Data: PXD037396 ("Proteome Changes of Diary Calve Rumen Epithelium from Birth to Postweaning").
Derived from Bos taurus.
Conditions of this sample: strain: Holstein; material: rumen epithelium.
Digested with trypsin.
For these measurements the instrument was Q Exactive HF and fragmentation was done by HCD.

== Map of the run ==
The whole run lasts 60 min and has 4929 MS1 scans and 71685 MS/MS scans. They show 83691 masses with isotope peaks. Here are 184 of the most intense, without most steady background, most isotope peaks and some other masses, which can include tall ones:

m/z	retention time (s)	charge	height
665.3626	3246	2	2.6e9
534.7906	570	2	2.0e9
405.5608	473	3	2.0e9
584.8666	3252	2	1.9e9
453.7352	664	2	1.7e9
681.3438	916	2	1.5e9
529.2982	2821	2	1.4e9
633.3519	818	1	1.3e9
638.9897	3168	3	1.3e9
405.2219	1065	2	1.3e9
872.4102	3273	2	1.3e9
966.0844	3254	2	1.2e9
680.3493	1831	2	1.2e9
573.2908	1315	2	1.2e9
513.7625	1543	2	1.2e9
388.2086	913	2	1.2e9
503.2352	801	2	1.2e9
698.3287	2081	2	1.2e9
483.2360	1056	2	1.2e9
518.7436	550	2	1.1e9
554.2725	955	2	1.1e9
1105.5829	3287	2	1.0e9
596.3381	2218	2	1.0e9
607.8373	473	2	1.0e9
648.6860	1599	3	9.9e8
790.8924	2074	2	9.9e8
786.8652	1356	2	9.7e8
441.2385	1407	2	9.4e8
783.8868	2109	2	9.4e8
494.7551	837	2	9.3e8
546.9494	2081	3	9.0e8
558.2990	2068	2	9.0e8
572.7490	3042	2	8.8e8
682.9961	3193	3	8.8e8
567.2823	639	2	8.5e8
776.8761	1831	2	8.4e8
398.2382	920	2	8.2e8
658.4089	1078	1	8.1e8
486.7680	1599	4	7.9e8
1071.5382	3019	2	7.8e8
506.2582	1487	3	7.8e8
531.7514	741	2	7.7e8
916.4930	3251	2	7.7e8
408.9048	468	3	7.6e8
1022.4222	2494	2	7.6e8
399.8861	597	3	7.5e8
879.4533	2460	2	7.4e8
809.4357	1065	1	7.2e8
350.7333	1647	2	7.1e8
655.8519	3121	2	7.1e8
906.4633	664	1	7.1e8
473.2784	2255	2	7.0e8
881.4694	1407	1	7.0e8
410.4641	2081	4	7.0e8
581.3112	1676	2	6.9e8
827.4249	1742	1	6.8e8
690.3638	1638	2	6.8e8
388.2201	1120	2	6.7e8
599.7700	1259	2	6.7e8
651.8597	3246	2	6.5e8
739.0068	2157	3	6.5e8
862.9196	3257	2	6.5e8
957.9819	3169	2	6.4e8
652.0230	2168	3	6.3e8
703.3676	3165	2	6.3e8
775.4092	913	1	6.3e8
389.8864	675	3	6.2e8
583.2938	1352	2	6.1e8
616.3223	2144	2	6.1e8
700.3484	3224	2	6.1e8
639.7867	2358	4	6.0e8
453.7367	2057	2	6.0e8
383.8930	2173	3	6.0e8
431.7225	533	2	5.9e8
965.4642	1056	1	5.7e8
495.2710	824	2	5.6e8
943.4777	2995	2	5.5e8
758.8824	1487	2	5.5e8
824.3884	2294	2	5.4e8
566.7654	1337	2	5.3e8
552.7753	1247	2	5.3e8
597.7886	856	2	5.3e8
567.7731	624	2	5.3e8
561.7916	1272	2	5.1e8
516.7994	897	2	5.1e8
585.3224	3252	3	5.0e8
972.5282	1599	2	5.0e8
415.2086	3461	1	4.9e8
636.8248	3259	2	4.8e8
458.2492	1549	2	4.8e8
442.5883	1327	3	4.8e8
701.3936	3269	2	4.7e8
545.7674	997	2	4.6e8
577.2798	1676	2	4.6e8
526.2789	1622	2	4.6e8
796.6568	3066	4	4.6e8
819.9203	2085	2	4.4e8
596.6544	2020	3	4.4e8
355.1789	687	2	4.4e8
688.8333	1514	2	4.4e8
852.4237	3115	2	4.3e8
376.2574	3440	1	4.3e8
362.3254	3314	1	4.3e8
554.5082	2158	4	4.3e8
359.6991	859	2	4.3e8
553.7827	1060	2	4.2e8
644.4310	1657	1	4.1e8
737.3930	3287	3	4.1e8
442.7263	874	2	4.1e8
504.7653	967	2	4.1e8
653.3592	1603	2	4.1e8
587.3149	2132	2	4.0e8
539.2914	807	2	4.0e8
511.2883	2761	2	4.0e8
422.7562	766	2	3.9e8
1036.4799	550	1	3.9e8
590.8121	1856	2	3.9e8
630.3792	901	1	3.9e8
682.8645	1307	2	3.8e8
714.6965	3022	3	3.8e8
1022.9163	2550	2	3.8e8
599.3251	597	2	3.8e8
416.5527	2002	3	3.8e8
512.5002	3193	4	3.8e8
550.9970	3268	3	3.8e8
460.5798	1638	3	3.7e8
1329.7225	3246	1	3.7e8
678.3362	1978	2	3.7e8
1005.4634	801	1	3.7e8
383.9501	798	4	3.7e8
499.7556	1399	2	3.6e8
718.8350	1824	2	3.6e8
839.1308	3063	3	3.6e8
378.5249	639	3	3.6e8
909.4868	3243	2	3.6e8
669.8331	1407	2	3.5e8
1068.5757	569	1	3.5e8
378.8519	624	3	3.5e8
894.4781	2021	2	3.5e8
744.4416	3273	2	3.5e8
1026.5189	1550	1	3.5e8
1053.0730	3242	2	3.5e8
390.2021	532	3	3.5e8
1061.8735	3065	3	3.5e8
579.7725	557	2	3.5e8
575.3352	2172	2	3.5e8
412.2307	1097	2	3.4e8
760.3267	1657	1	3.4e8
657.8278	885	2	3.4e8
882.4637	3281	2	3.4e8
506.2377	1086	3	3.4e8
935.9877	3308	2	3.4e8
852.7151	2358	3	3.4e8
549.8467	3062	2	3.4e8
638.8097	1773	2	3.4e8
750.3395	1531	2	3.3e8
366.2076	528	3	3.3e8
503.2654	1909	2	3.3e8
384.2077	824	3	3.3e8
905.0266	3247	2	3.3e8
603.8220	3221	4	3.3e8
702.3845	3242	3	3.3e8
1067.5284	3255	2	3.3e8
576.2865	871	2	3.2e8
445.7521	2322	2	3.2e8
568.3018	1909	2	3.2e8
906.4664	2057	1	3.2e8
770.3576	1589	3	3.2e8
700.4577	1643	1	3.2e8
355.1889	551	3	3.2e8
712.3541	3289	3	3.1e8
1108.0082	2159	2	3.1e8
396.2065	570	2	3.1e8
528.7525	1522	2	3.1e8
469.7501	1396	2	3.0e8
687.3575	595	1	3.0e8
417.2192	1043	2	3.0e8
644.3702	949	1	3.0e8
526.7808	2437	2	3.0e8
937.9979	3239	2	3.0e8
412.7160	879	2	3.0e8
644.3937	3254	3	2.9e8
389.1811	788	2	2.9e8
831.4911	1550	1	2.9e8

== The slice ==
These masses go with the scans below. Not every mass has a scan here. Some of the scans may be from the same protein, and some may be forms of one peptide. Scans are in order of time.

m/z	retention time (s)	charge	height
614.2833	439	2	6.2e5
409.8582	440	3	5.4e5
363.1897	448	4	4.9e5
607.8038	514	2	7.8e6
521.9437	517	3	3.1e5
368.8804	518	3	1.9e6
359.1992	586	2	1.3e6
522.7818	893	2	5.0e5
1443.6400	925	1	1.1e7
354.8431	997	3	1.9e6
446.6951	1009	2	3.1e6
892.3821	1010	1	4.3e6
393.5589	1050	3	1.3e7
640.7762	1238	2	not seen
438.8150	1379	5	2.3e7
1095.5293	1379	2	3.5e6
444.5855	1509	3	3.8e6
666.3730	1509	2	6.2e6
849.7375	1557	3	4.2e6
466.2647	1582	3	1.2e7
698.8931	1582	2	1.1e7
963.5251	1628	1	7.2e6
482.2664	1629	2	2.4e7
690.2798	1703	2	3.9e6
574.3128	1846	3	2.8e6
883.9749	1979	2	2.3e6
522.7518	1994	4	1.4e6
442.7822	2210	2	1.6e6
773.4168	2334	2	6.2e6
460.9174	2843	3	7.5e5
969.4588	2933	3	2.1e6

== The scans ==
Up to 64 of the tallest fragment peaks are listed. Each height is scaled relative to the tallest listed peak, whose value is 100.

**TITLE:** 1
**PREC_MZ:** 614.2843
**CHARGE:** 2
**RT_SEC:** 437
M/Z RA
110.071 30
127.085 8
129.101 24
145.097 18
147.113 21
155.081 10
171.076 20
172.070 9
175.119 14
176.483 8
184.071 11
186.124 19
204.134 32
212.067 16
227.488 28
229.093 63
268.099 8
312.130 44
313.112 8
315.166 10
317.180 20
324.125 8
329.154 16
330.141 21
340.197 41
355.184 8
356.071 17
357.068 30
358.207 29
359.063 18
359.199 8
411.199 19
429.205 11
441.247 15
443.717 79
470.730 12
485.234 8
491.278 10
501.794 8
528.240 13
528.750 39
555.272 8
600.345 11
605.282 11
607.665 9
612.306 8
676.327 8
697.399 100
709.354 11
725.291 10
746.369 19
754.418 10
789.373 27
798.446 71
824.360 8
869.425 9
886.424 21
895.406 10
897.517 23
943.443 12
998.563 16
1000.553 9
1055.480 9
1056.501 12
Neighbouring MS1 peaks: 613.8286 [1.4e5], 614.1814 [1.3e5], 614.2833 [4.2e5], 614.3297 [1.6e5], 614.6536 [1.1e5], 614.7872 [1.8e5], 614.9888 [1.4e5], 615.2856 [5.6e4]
Top candidate: TAN(+0.98)GHGGEVAEGK [0.99]
Annotation: 110.07 -> immonium H, 129.10 -> y1-18, 145.10 -> a2, 147.11 -> y1, 155.08 -> b2-18, 186.12 -> y2-18, 204.13 -> y2, 315.17 -> y3-18, 470.73 -> y10^2, 528.24 -> y11^2, 605.28 -> parent-18^2, 725.29 -> b8, 746.37 -> y8, 824.36 -> b9, 895.41 -> b10, 1055.48 -> y11

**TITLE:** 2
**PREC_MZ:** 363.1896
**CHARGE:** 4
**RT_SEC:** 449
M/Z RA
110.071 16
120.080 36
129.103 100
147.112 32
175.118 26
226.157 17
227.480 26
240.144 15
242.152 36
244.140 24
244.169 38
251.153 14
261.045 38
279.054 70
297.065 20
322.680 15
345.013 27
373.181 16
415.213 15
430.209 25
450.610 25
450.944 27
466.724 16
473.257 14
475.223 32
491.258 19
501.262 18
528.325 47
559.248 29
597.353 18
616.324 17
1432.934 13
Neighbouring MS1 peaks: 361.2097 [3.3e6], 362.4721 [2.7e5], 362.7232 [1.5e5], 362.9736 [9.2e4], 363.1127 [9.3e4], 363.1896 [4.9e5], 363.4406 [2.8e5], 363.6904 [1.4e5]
Top candidate: RSEGEFKDEKPK [0.99]
Annotation: 120.08 -> immonium F, 129.10 -> y1-18, 147.11 -> y1, 242.15 -> y4-18^2, 244.14 -> b2, 244.17 -> y2, 251.15 -> y4^2, 373.18 -> b3, 430.21 -> b4, 475.22 -> b8^2, 501.26 -> int. KDEK, 559.25 -> b5, 616.32 -> y5

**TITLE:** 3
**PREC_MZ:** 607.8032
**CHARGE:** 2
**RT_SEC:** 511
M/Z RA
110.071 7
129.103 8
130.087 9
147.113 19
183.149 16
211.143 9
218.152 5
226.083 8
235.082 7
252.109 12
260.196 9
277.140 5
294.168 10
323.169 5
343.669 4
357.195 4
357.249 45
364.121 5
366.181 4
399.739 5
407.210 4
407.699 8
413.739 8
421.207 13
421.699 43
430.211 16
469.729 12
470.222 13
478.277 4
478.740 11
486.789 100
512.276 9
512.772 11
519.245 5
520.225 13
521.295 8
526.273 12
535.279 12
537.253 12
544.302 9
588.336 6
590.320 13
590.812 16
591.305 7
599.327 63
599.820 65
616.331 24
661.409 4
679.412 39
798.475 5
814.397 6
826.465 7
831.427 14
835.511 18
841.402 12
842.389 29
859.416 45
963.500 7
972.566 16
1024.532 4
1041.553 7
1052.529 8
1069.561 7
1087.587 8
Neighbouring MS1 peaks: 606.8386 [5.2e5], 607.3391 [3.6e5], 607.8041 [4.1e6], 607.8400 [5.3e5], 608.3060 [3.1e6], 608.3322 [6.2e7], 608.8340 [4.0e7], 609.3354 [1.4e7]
Top candidate: NHSTVTVEEAK [0.90]
Annotation: 110.07 -> immonium H, 129.10 -> y1-18, 130.09 -> y1-17, 147.11 -> y1, 218.15 -> y2, 235.08 -> b2-17, 252.11 -> b2, 963.50 -> y9

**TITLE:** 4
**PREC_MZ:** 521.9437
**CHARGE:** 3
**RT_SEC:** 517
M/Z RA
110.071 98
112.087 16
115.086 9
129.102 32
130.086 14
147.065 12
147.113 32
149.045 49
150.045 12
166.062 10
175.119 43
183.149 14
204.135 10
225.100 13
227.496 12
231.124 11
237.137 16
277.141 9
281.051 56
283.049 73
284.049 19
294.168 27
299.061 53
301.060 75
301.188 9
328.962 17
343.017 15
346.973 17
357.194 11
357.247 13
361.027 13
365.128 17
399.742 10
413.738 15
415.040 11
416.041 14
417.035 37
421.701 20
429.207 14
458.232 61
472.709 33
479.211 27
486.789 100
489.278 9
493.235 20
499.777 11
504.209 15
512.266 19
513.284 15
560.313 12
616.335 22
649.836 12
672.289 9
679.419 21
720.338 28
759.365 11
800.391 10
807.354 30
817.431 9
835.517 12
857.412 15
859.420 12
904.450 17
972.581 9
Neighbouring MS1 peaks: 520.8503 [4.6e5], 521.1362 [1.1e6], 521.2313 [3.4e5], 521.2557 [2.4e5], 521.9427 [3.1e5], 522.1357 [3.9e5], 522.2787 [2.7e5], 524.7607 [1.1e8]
Top candidate: KHGATLVHC(+57.02)AAGVSR [0.90]
Annotation: 110.07 -> immonium H, 112.09 -> immonium R-17, 175.12 -> y1, 413.74 -> b8-18^2, 429.21 -> y8^2, 489.28 -> y5, 560.31 -> y6, 649.84 -> y13^2, 720.34 -> y7, 857.41 -> y8

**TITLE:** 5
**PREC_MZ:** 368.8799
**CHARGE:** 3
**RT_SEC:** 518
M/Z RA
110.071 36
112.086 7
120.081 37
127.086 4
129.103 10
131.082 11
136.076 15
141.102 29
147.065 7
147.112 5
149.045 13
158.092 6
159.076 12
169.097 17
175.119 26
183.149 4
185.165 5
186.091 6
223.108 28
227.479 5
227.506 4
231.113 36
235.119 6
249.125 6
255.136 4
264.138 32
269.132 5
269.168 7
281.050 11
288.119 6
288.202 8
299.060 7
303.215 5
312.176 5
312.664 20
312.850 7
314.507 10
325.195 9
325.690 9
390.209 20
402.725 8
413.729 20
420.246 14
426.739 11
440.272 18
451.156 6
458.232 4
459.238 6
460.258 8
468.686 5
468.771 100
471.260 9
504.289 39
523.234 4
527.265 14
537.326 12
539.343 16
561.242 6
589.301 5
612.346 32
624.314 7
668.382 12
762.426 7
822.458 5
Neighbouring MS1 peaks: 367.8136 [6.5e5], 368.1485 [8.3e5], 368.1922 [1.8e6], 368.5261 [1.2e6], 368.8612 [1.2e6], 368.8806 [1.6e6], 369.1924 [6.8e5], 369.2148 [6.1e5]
Top candidate: PAPARPPTAAR [0.90]
Annotation: 112.09 -> immonium R-17, 141.10 -> a2, 158.09 -> y1-17, 169.10 -> b2, 175.12 -> y1, 312.85 -> y9^3, 420.25 -> y8^2, 460.26 -> y9-17^2, 468.77 -> y9^2, 504.29 -> y10^2, 612.35 -> y6, 822.46 -> y8-17

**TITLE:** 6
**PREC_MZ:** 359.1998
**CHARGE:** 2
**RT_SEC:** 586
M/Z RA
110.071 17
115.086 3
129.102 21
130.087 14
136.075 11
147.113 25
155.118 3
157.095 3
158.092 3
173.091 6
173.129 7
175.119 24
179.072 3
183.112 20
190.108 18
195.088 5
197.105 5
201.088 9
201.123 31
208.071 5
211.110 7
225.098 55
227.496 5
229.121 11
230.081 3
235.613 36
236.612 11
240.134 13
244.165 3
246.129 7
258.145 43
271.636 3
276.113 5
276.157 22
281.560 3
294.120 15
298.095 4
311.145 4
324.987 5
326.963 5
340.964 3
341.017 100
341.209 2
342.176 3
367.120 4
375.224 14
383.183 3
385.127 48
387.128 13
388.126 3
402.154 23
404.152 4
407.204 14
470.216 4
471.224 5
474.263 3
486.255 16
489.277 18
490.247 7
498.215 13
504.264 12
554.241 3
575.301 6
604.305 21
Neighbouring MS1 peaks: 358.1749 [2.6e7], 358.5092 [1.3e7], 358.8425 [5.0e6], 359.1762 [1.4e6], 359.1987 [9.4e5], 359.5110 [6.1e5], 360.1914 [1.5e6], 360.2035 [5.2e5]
Top candidate: unidentified

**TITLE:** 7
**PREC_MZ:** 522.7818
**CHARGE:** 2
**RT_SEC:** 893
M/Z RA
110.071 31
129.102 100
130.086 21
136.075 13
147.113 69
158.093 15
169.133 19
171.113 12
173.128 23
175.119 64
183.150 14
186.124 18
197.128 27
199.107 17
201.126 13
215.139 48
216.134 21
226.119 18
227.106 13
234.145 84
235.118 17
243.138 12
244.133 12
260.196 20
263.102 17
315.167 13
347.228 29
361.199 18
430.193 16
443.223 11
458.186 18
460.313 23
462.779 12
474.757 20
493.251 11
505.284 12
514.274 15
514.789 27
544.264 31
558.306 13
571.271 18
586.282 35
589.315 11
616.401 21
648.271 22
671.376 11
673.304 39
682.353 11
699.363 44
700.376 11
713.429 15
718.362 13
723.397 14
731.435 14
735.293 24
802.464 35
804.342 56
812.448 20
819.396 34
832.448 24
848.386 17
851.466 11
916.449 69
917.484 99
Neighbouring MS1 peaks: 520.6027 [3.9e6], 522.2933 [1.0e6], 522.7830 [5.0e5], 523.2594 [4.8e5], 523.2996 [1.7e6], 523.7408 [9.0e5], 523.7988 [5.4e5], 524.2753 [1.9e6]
Top candidate: KPTEVEWR [0.90]
Annotation: 158.09 -> y1-17, 175.12 -> y1, 361.20 -> y2, 514.27 -> parent-17^2, 589.32 -> y4, 718.36 -> y5, 819.40 -> y6, 916.45 -> y7

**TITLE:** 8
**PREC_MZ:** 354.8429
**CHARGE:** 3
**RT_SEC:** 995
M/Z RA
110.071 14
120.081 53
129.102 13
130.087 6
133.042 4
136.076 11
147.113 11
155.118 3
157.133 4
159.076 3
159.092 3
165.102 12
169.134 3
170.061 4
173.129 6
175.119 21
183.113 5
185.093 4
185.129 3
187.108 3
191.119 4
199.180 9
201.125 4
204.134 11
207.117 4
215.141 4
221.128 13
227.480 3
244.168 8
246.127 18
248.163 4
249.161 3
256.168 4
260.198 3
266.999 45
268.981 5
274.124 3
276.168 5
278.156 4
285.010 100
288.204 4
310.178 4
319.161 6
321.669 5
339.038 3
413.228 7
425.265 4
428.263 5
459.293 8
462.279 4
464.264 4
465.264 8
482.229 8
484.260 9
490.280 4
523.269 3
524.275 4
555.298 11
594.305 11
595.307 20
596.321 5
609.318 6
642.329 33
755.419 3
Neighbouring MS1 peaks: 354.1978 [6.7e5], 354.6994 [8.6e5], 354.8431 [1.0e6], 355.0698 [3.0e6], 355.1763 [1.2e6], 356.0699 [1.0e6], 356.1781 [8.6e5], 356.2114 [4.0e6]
Top candidate: FC(+57.02)LSAAHTR [0.99]
Annotation: 110.07 -> immonium H, 120.08 -> immonium F, 133.04 -> immonium C(cam), 175.12 -> y1, 207.12 -> y3^2, 276.17 -> y2, 278.16 -> y5^2, 321.67 -> y6^2, 413.23 -> y3, 484.26 -> y4, 555.30 -> y5, 642.33 -> y6, 755.42 -> y7

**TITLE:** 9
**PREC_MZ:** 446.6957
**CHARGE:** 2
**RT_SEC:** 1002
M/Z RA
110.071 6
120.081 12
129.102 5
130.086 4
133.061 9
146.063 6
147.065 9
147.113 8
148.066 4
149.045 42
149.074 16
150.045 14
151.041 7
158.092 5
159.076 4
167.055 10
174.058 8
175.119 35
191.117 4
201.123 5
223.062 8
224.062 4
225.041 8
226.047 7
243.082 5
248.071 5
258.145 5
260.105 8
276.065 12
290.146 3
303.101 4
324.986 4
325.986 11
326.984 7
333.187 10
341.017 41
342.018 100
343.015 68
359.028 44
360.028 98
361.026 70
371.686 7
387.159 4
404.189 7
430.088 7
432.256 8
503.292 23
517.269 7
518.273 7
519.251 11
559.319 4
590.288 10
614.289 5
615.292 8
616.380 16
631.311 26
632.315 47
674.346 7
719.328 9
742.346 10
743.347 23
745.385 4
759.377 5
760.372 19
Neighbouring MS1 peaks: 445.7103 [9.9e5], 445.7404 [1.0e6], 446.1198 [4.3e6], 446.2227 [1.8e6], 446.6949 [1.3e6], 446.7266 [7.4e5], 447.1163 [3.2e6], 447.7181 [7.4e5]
Top candidate: (+42.01)-MEAADASR [0.90]
Annotation: 146.06 -> a1, 158.09 -> y1-17, 174.06 -> b1, 175.12 -> y1, 303.10 -> b2, 333.19 -> y3, 519.25 -> y5, 590.29 -> y6, 719.33 -> y7

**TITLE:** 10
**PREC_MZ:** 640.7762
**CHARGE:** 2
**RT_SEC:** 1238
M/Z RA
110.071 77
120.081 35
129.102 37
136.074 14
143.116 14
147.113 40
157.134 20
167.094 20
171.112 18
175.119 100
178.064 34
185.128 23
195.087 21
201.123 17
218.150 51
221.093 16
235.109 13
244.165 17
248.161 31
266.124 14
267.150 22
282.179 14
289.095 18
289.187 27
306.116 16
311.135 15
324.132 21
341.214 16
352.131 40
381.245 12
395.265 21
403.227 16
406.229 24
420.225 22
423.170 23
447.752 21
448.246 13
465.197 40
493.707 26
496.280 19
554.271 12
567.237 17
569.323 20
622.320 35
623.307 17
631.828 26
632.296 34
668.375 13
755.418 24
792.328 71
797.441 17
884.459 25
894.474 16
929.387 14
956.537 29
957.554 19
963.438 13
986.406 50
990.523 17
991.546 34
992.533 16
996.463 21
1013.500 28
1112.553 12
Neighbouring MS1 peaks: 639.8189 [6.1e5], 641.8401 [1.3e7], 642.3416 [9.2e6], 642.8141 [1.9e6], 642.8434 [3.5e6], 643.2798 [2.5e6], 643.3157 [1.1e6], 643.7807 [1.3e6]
Top candidate: FFGHC(+57.02)NDLDR [0.99]
Annotation: 110.07 -> immonium H, 120.08 -> immonium F, 175.12 -> y1, 267.15 -> a2, 403.23 -> y3, 465.20 -> y7^2, 493.71 -> y8^2, 567.24 -> y9^2, 632.30 -> y5, 792.33 -> y6, 929.39 -> y7, 986.41 -> y8

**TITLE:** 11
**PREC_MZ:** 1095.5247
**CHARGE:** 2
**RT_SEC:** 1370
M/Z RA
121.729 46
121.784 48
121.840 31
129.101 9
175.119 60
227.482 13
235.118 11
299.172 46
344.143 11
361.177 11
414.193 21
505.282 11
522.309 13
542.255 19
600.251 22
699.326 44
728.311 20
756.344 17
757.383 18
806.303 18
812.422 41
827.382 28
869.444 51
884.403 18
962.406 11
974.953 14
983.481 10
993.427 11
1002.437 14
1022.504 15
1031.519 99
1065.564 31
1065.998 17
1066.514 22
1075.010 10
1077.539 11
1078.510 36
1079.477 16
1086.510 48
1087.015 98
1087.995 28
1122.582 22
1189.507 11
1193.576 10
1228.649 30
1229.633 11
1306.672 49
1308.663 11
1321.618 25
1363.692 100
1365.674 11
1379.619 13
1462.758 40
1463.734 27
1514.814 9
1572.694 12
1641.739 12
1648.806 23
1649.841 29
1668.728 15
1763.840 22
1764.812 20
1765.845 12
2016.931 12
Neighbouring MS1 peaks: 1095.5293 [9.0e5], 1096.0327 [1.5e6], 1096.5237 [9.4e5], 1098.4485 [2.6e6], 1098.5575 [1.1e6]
Top candidate: SHHGEEERPEFVAYPHLR [0.90]
Annotation: 175.12 -> y1, 344.14 -> b3-18, 505.28 -> y4-17, 522.31 -> y4, 806.30 -> b7, 962.41 -> b8, 974.95 -> y16-17^2, 983.48 -> y16^2, 1086.51 -> parent-18^2, 1087.02 -> parent-17^2, 1228.65 -> y10, 1668.73 -> b14

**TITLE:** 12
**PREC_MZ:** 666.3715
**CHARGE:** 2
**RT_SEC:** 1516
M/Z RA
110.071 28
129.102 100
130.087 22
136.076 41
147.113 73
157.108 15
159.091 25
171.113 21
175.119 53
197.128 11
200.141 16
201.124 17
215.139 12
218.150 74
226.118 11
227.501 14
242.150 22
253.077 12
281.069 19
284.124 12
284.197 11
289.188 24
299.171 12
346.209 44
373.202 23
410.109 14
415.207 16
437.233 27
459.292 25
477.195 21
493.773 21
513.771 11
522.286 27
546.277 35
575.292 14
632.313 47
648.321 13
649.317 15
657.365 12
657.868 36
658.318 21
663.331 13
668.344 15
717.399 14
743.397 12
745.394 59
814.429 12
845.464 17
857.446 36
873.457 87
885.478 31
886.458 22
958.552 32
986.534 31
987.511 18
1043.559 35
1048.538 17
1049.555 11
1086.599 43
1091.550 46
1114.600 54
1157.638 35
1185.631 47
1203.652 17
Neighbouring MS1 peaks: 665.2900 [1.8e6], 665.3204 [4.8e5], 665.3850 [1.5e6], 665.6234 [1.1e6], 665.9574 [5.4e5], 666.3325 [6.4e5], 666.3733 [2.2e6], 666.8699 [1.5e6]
Top candidate: RSPYAGLQLGAAK [0.99]
Annotation: 129.10 -> y1-18, 130.09 -> y1-17, 136.08 -> immonium Y, 147.11 -> y1, 171.11 -> int. GL, 200.14 -> y2-18, 201.12 -> y2-17, 218.15 -> y2, 242.15 -> int. LQ, 289.19 -> y3, 299.17 -> int. GLQ, 346.21 -> y4, 373.20 -> b7^2, 437.23 -> b8^2, 459.29 -> y5, 493.77 -> b9^2, 513.77 -> b10-17^2, 522.29 -> b10^2, 575.29 -> b5, 632.31 -> b6, 657.37 -> parent-18^2, 657.87 -> parent-17^2, 717.40 -> a7, 745.39 -> b7, 845.46 -> a8, 873.46 -> b8, 958.55 -> a9, 986.53 -> b9, 1043.56 -> b10, 1086.60 -> a11, 1114.60 -> b11, 1157.64 -> y12-18, 1185.63 -> b12

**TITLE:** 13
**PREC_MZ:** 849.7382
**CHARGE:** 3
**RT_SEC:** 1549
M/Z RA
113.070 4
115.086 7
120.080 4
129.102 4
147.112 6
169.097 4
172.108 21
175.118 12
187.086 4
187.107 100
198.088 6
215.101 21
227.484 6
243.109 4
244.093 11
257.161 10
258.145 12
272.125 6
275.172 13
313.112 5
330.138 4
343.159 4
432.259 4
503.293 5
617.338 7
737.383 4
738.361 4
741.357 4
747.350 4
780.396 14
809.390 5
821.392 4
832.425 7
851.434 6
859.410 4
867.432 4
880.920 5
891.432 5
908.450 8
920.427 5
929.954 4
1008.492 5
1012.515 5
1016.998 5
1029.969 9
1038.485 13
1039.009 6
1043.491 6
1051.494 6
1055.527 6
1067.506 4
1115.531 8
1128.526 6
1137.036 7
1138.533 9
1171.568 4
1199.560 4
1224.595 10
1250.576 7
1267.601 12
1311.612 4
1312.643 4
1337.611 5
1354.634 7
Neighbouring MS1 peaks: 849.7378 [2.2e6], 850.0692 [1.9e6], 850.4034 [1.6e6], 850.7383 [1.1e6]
Top candidate: none found

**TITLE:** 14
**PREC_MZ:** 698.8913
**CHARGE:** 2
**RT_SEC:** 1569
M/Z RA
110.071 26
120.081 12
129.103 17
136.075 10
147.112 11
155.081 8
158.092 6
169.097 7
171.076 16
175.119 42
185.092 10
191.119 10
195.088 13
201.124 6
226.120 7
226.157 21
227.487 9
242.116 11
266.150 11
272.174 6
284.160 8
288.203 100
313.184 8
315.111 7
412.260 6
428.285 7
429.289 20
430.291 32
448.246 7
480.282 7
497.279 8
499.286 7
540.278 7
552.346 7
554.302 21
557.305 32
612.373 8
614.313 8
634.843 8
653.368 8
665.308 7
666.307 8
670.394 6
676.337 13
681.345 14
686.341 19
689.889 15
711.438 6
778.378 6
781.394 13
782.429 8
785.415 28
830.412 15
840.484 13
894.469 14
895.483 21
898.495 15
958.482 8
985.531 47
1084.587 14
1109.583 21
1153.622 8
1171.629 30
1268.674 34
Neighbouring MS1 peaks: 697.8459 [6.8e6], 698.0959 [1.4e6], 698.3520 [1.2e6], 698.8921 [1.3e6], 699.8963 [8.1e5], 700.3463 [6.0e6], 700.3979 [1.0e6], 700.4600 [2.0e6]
Top candidate: KPSVSIVEPGDIR [0.99]
Annotation: 155.08 -> int. PG, 158.09 -> y1-17, 175.12 -> y1, 185.09 -> int. PS, 201.12 -> int. SI, 226.16 -> b2, 266.15 -> int. PSV-18, 284.16 -> int. PSV, 288.20 -> y2, 313.18 -> b3, 412.26 -> b4, 499.29 -> b5, 540.28 -> y5-17, 557.31 -> y5, 612.37 -> b6, 634.84 -> y12^2, 686.34 -> y6, 689.89 -> parent-18^2, 711.44 -> b7, 785.42 -> y7, 840.48 -> b8, 898.50 -> y8, 985.53 -> y9, 1084.59 -> y10, 1109.58 -> b11, 1153.62 -> y11-18, 1171.63 -> y11, 1268.67 -> y12

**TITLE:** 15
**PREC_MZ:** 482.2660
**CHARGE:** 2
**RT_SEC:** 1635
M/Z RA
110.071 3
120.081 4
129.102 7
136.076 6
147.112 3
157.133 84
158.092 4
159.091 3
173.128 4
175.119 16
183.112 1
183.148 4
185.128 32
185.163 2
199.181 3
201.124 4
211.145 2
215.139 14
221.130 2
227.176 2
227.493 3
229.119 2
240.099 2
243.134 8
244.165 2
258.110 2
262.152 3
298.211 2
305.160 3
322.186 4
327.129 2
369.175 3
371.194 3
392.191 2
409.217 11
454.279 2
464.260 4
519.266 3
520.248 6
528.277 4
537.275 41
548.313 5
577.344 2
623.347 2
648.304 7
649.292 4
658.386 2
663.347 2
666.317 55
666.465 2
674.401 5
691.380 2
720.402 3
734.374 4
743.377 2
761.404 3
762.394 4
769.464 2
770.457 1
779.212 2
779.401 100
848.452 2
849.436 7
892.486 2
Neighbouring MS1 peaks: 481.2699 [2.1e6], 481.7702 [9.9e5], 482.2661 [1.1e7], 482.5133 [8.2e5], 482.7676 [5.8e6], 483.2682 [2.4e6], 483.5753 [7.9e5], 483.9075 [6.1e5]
Top candidate: AILEQSFR [0.99]
Annotation: 120.08 -> immonium F, 157.13 -> a2, 158.09 -> y1-17, 175.12 -> y1, 185.13 -> b2, 199.18 -> int. IL-28, 215.14 -> int. LE-28, 227.18 -> int. IL, 240.10 -> int. EQ-18, 243.13 -> int. LE, 258.11 -> int. EQ, 298.21 -> b3, 305.16 -> y2-17, 322.19 -> y2, 371.19 -> int. LEQ, 392.19 -> y3-17, 409.22 -> y3, 519.27 -> y4-18, 520.25 -> y4-17, 537.28 -> y4, 648.30 -> y5-18, 649.29 -> y5-17, 666.32 -> y5, 779.40 -> y6, 892.49 -> y7

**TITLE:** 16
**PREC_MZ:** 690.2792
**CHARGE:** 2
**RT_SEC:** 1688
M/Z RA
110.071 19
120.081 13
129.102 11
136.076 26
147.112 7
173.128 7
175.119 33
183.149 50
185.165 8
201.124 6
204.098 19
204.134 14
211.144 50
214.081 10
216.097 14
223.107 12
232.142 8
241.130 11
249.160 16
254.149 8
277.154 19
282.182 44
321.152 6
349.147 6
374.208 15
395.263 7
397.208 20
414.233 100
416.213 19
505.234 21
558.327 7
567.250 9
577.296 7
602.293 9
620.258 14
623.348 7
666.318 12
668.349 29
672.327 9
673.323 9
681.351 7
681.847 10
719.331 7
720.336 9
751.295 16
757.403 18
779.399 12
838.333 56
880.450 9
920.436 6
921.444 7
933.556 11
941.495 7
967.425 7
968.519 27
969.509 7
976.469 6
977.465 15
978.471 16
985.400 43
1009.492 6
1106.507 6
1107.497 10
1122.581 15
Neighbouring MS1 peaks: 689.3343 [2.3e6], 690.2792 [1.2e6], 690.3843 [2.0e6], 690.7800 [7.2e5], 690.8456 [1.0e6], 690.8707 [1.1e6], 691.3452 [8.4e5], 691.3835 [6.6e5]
Top candidate: GSSYFSMDSGEGR [0.99]
Annotation: 120.08 -> immonium F, 136.08 -> immonium Y, 175.12 -> y1, 204.10 -> a3, 214.08 -> b3-18, 232.14 -> y2, 505.23 -> y5, 620.26 -> y6, 751.30 -> y7, 838.33 -> y8, 985.40 -> y9
Looks chimeric with: TRLEQEIATYR [z=2] - 623.35 -> y5, 880.45 -> y7, 941.50 -> b8, 1009.49 -> y8

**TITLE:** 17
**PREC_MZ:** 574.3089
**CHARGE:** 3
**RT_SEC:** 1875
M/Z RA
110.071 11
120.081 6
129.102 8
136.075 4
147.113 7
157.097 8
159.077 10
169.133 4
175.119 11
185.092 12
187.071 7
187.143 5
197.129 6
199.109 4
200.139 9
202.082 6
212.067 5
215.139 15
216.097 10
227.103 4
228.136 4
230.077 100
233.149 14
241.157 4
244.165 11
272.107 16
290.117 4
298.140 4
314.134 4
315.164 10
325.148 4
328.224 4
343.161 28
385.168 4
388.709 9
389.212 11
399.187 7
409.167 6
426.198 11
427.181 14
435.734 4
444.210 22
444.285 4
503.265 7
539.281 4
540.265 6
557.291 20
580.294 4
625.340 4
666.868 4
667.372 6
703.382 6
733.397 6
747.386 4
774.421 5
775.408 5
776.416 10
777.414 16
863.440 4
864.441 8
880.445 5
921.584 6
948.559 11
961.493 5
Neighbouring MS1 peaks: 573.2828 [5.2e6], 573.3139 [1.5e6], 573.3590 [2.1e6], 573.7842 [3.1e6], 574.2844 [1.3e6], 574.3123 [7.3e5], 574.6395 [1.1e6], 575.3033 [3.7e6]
Top candidate: GTMVPSEAPLLHNQVK [0.90]
Annotation: 110.07 -> immonium H, 129.10 -> y1-18, 147.11 -> y1, 159.08 -> b2, 272.11 -> b3-18, 290.12 -> b3, 625.34 -> y5, 666.87 -> y12^2, 667.37 -> y12^2+i, 948.56 -> y8

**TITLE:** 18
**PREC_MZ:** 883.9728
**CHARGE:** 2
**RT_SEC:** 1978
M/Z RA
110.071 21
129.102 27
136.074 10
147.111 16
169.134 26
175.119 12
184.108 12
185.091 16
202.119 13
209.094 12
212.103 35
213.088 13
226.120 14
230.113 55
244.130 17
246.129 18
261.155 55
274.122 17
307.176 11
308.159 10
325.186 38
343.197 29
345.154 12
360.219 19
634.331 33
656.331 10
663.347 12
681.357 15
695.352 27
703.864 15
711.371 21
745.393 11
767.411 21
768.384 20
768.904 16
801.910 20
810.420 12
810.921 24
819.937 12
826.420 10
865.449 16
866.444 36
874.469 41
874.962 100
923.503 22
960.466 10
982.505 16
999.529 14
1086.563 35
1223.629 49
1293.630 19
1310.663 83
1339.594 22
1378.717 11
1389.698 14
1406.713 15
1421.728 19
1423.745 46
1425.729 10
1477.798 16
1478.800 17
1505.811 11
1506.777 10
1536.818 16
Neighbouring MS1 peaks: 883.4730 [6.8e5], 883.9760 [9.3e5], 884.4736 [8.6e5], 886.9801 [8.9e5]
Top candidate: QTLLSHYRPFYVNK as its M+1 isotope [0.99]
Annotation: 110.07 -> immonium H, 129.10 -> y1-18, 136.07 -> immonium Y, 147.11 -> y1, 202.12 -> a2, 212.10 -> b2-18, 213.09 -> b2-17, 230.11 -> b2, 244.13 -> y2-17, 261.16 -> y2, 325.19 -> b3-18, 343.20 -> b3, 360.22 -> y3, 663.35 -> b6-17, 695.35 -> b11-17^2, 703.86 -> b11^2, 767.41 -> y6, 801.91 -> b13-17^2, 810.42 -> b13^2, 810.92 -> y13-17^2, 826.42 -> b7-17, 874.47 -> parent-18^2, 874.96 -> parent-17^2, 923.50 -> y7, 982.51 -> b8-17, 999.53 -> b8, 1086.56 -> y8, 1223.63 -> y9, 1293.63 -> y10-17, 1310.66 -> y10, 1378.72 -> a11, 1389.70 -> b11-17, 1406.71 -> b11, 1423.75 -> y11, 1477.80 -> a12, 1478.80 -> a12+i, 1505.81 -> b12, 1536.82 -> y12

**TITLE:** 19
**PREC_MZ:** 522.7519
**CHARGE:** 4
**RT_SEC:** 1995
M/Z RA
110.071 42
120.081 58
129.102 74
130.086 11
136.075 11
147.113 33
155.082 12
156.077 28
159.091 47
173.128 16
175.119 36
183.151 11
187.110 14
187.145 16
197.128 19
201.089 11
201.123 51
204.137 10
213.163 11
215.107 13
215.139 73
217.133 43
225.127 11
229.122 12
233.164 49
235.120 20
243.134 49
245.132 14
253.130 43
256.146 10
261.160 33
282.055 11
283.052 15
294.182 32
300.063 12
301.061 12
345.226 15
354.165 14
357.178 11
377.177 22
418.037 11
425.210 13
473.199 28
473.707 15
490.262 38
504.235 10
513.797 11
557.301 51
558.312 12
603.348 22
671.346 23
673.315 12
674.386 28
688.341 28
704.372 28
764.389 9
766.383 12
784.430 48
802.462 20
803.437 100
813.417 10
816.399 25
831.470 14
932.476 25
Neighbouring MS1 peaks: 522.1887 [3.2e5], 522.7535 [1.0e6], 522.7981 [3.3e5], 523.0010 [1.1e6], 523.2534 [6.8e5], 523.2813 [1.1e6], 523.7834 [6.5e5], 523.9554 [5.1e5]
Top candidate: SKPFPWGDGNHTLFHNPH [0.70]
Annotation: 110.07 -> immonium H, 120.08 -> immonium F, 156.08 -> y1, 159.09 -> immonium W, 235.12 -> y2-18, 253.13 -> y2, 504.24 -> y4, 673.32 -> y12^2, 764.39 -> y6

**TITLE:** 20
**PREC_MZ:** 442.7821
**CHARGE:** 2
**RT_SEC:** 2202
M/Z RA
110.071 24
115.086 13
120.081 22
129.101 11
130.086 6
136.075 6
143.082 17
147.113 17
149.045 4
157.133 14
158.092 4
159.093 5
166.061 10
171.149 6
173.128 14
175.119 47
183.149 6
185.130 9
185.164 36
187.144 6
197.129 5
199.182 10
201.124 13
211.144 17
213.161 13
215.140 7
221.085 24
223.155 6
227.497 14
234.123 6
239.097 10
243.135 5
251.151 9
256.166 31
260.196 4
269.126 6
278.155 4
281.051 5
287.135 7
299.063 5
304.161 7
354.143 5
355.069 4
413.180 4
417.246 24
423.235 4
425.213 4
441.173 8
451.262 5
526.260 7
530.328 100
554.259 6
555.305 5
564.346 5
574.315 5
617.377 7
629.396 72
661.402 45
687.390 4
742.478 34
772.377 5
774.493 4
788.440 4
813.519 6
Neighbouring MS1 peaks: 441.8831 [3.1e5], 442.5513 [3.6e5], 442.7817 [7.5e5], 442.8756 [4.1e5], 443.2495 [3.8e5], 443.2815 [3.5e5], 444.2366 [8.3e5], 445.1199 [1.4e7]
Top candidate: AALVLLER [0.99]
Annotation: 115.09 -> a2, 143.08 -> b2, 157.13 -> int. AL-28, 158.09 -> y1-17, 175.12 -> y1, 185.13 -> int. AL, 185.16 -> int. LV-28, 213.16 -> int. LV, 215.14 -> int. LE-28, 243.14 -> int. LE, 256.17 -> b3, 287.14 -> y2-17, 304.16 -> y2, 417.25 -> y3, 530.33 -> y4, 629.40 -> y5, 742.48 -> y6, 813.52 -> y7
Looks chimeric with: LSTDHIPILYR [z=3] - 201.12 -> b2, 451.26 -> y3, 554.26 -> b5, 564.35 -> y4, 661.40 -> y5

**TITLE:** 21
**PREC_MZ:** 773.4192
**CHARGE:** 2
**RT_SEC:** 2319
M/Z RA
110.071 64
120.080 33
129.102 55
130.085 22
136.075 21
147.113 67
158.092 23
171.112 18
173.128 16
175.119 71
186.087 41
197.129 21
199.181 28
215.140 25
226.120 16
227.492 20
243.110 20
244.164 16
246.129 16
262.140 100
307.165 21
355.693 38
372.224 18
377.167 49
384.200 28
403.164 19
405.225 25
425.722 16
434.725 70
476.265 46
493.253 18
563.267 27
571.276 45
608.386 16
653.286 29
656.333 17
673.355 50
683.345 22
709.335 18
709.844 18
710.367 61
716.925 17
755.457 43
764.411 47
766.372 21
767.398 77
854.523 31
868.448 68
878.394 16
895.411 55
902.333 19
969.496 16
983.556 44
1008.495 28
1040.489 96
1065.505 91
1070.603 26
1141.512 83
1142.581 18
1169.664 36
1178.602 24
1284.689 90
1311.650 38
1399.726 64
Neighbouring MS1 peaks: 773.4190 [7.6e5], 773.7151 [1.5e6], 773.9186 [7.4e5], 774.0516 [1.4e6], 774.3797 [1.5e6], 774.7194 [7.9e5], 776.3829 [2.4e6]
Top candidate: RPIIQFVESVDDK [0.99]
Annotation: 120.08 -> immonium F, 129.10 -> y1-18, 130.09 -> y1-17, 147.11 -> y1, 262.14 -> y2, 377.17 -> y3, 563.27 -> y5, 608.39 -> b5, 755.46 -> b6, 764.41 -> parent-18^2, 854.52 -> b7, 983.56 -> b8, 1070.60 -> b9, 1169.66 -> b10, 1284.69 -> b11, 1399.73 -> b12
Looks chimeric with: NAGLHC(+57.02)LELGLTGDTGPHAMVR [z=3] - 175.12 -> y1, 186.09 -> b2, 243.11 -> b3, 405.23 -> y3, 476.27 -> y4, 493.25 -> b5, 653.29 -> b6, 767.40 -> y7, 868.45 -> y8, 895.41 -> b8, 1008.50 -> b9, 1040.49 -> y10, 1178.60 -> b11, 1311.65 -> y13

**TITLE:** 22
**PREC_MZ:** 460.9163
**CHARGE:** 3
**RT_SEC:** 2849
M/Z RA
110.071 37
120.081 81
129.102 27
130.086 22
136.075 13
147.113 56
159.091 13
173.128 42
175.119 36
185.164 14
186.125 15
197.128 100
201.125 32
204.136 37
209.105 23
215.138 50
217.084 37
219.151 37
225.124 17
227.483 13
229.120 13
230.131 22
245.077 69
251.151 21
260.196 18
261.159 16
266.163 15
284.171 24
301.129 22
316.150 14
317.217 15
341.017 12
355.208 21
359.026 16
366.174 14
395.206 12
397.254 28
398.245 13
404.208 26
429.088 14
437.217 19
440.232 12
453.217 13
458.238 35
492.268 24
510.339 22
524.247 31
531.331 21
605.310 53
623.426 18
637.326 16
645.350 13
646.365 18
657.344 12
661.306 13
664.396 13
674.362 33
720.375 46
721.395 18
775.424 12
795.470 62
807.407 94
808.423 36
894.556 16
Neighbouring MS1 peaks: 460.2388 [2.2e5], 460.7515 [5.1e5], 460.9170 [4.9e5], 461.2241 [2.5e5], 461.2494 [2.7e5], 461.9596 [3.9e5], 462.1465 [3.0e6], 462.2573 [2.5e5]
Top candidate: EIDEVGDLLHLK [0.99]
Annotation: 110.07 -> immonium H, 129.10 -> y1-18, 130.09 -> y1-17, 147.11 -> y1, 215.14 -> a2, 225.12 -> b2-18, 260.20 -> y2, 397.25 -> y3, 398.25 -> y7^2, 510.34 -> y4, 623.43 -> y5, 795.47 -> y7, 894.56 -> y8

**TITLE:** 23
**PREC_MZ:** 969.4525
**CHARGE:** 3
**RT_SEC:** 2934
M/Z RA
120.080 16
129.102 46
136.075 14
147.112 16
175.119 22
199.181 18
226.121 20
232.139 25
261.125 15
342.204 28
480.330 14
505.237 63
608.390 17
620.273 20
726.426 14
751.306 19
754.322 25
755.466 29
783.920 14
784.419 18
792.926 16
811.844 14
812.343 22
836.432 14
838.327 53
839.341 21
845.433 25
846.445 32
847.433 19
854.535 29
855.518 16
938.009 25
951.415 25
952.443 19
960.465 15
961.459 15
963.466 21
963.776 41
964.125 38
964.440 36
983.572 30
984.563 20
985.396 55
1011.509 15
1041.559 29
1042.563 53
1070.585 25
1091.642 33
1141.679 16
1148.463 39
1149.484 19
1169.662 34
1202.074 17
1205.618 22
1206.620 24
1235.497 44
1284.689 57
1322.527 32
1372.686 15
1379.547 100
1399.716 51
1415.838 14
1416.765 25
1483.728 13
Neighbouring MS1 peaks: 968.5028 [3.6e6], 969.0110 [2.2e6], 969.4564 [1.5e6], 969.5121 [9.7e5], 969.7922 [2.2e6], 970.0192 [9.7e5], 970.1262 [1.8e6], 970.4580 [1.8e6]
Against scan 21, this peptide measures about 1360.51 Da heavier. Shared peaks include that scan's b5, b6, b7, b8, b9, b10, b11 and b12.
Top candidate: RPIIQFVESVDDKGSSYFSMDSGEGR [0.99]
Annotation: 120.08 -> immonium F, 136.08 -> immonium Y, 175.12 -> y1, 232.14 -> y2, 480.33 -> b4, 505.24 -> y5, 608.39 -> b5, 620.27 -> y6, 751.31 -> y7, 754.32 -> y14^2, 755.47 -> b6, 783.92 -> b14-18^2, 784.42 -> b14-17^2, 792.93 -> b14^2, 811.84 -> y15^2, 812.34 -> y15^2+i, 836.43 -> b15^2, 838.33 -> y8, 854.54 -> b7, 963.47 -> parent-18^3, 963.78 -> parent-17^3, 983.57 -> b8, 985.40 -> y9, 1070.59 -> b9, 1148.46 -> y10, 1169.66 -> b10, 1235.50 -> y11, 1284.69 -> b11, 1322.53 -> y12, 1379.55 -> y13, 1399.72 -> b12

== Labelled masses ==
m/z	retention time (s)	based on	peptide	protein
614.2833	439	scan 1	TAN(+0.98)GHGGEVAEGK	TRIM29
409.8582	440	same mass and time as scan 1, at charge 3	TAN(+0.98)GHGGEVAEGK	TRIM29
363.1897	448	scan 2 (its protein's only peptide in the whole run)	RSEGEFKDEKPK	UPF3B (rests on one peptide)
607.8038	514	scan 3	NHSTVTVEEAK	TRIM29
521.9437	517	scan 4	KHGATLVHC(+57.02)AAGVSR	DUSP14
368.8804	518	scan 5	PAPARPPTAAR	-
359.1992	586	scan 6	unlabelled	-
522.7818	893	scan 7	KPTEVEWR	MRPL24
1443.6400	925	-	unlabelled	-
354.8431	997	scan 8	FC(+57.02)LSAAHTR	SPTLC2
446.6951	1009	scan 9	(+42.01)-MEAADASR	TRIM29
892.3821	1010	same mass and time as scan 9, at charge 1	(+42.01)-MEAADASR	TRIM29
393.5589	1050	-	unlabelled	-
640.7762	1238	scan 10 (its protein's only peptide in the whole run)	FFGHC(+57.02)NDLDR	CMC2 (rests on one peptide)
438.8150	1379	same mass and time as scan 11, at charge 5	SHHGEEERPEFVAYPHLR	COX6A1
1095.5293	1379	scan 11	SHHGEEERPEFVAYPHLR	COX6A1
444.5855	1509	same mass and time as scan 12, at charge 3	RSPYAGLQLGAAK	TRIM29
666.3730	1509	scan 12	RSPYAGLQLGAAK	TRIM29
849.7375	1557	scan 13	unlabelled	-
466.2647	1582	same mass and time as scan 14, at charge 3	KPSVSIVEPGDIR	TRIM29
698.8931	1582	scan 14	KPSVSIVEPGDIR	TRIM29
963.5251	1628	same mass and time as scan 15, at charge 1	AILEQSFR	TRIM29
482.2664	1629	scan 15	AILEQSFR	TRIM29
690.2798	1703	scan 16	GSSYFSMDSGEGR	TRIM29
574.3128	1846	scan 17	GTMVPSEAPLLHNQVK	MRPL24
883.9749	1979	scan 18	QTLLSHYRPFYVNK as its M+1 isotope	TRIM29
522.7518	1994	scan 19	SKPFPWGDGNHTLFHNPH (uncertain)	COX6A1, if the peptide is right
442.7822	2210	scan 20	AALVLLER	RBKS
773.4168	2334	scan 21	RPIIQFVESVDDK	TRIM29
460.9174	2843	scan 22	EIDEVGDLLHLK	SPTLC2
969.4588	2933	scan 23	RPIIQFVESVDDKGSSYFSMDSGEGR	TRIM29

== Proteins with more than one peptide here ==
- Scans 1, 3, 9, 12, 14, 15, 16, 18, 21 and 23: 10 peptides of Tripartite motif-containing protein 29 (TRIM29, A0A3Q1MGC2). These scans cover residues 1-8, 42-54, 77-115, 137-149, 254-264, 308-315 and 594-607 of its 617 residues.
- Scans 7 and 17: 2 peptides of Large ribosomal subunit protein uL24m (MRPL24, Q3SYS0). These scans cover residues 106-121 and 129-136 of its 216 residues.
- Scans 8 and 22: 2 peptides of serine C-palmitoyltransferase (SPTLC2, A5PKM3). These scans cover residues 510-518 and 527-538 of its 562 residues.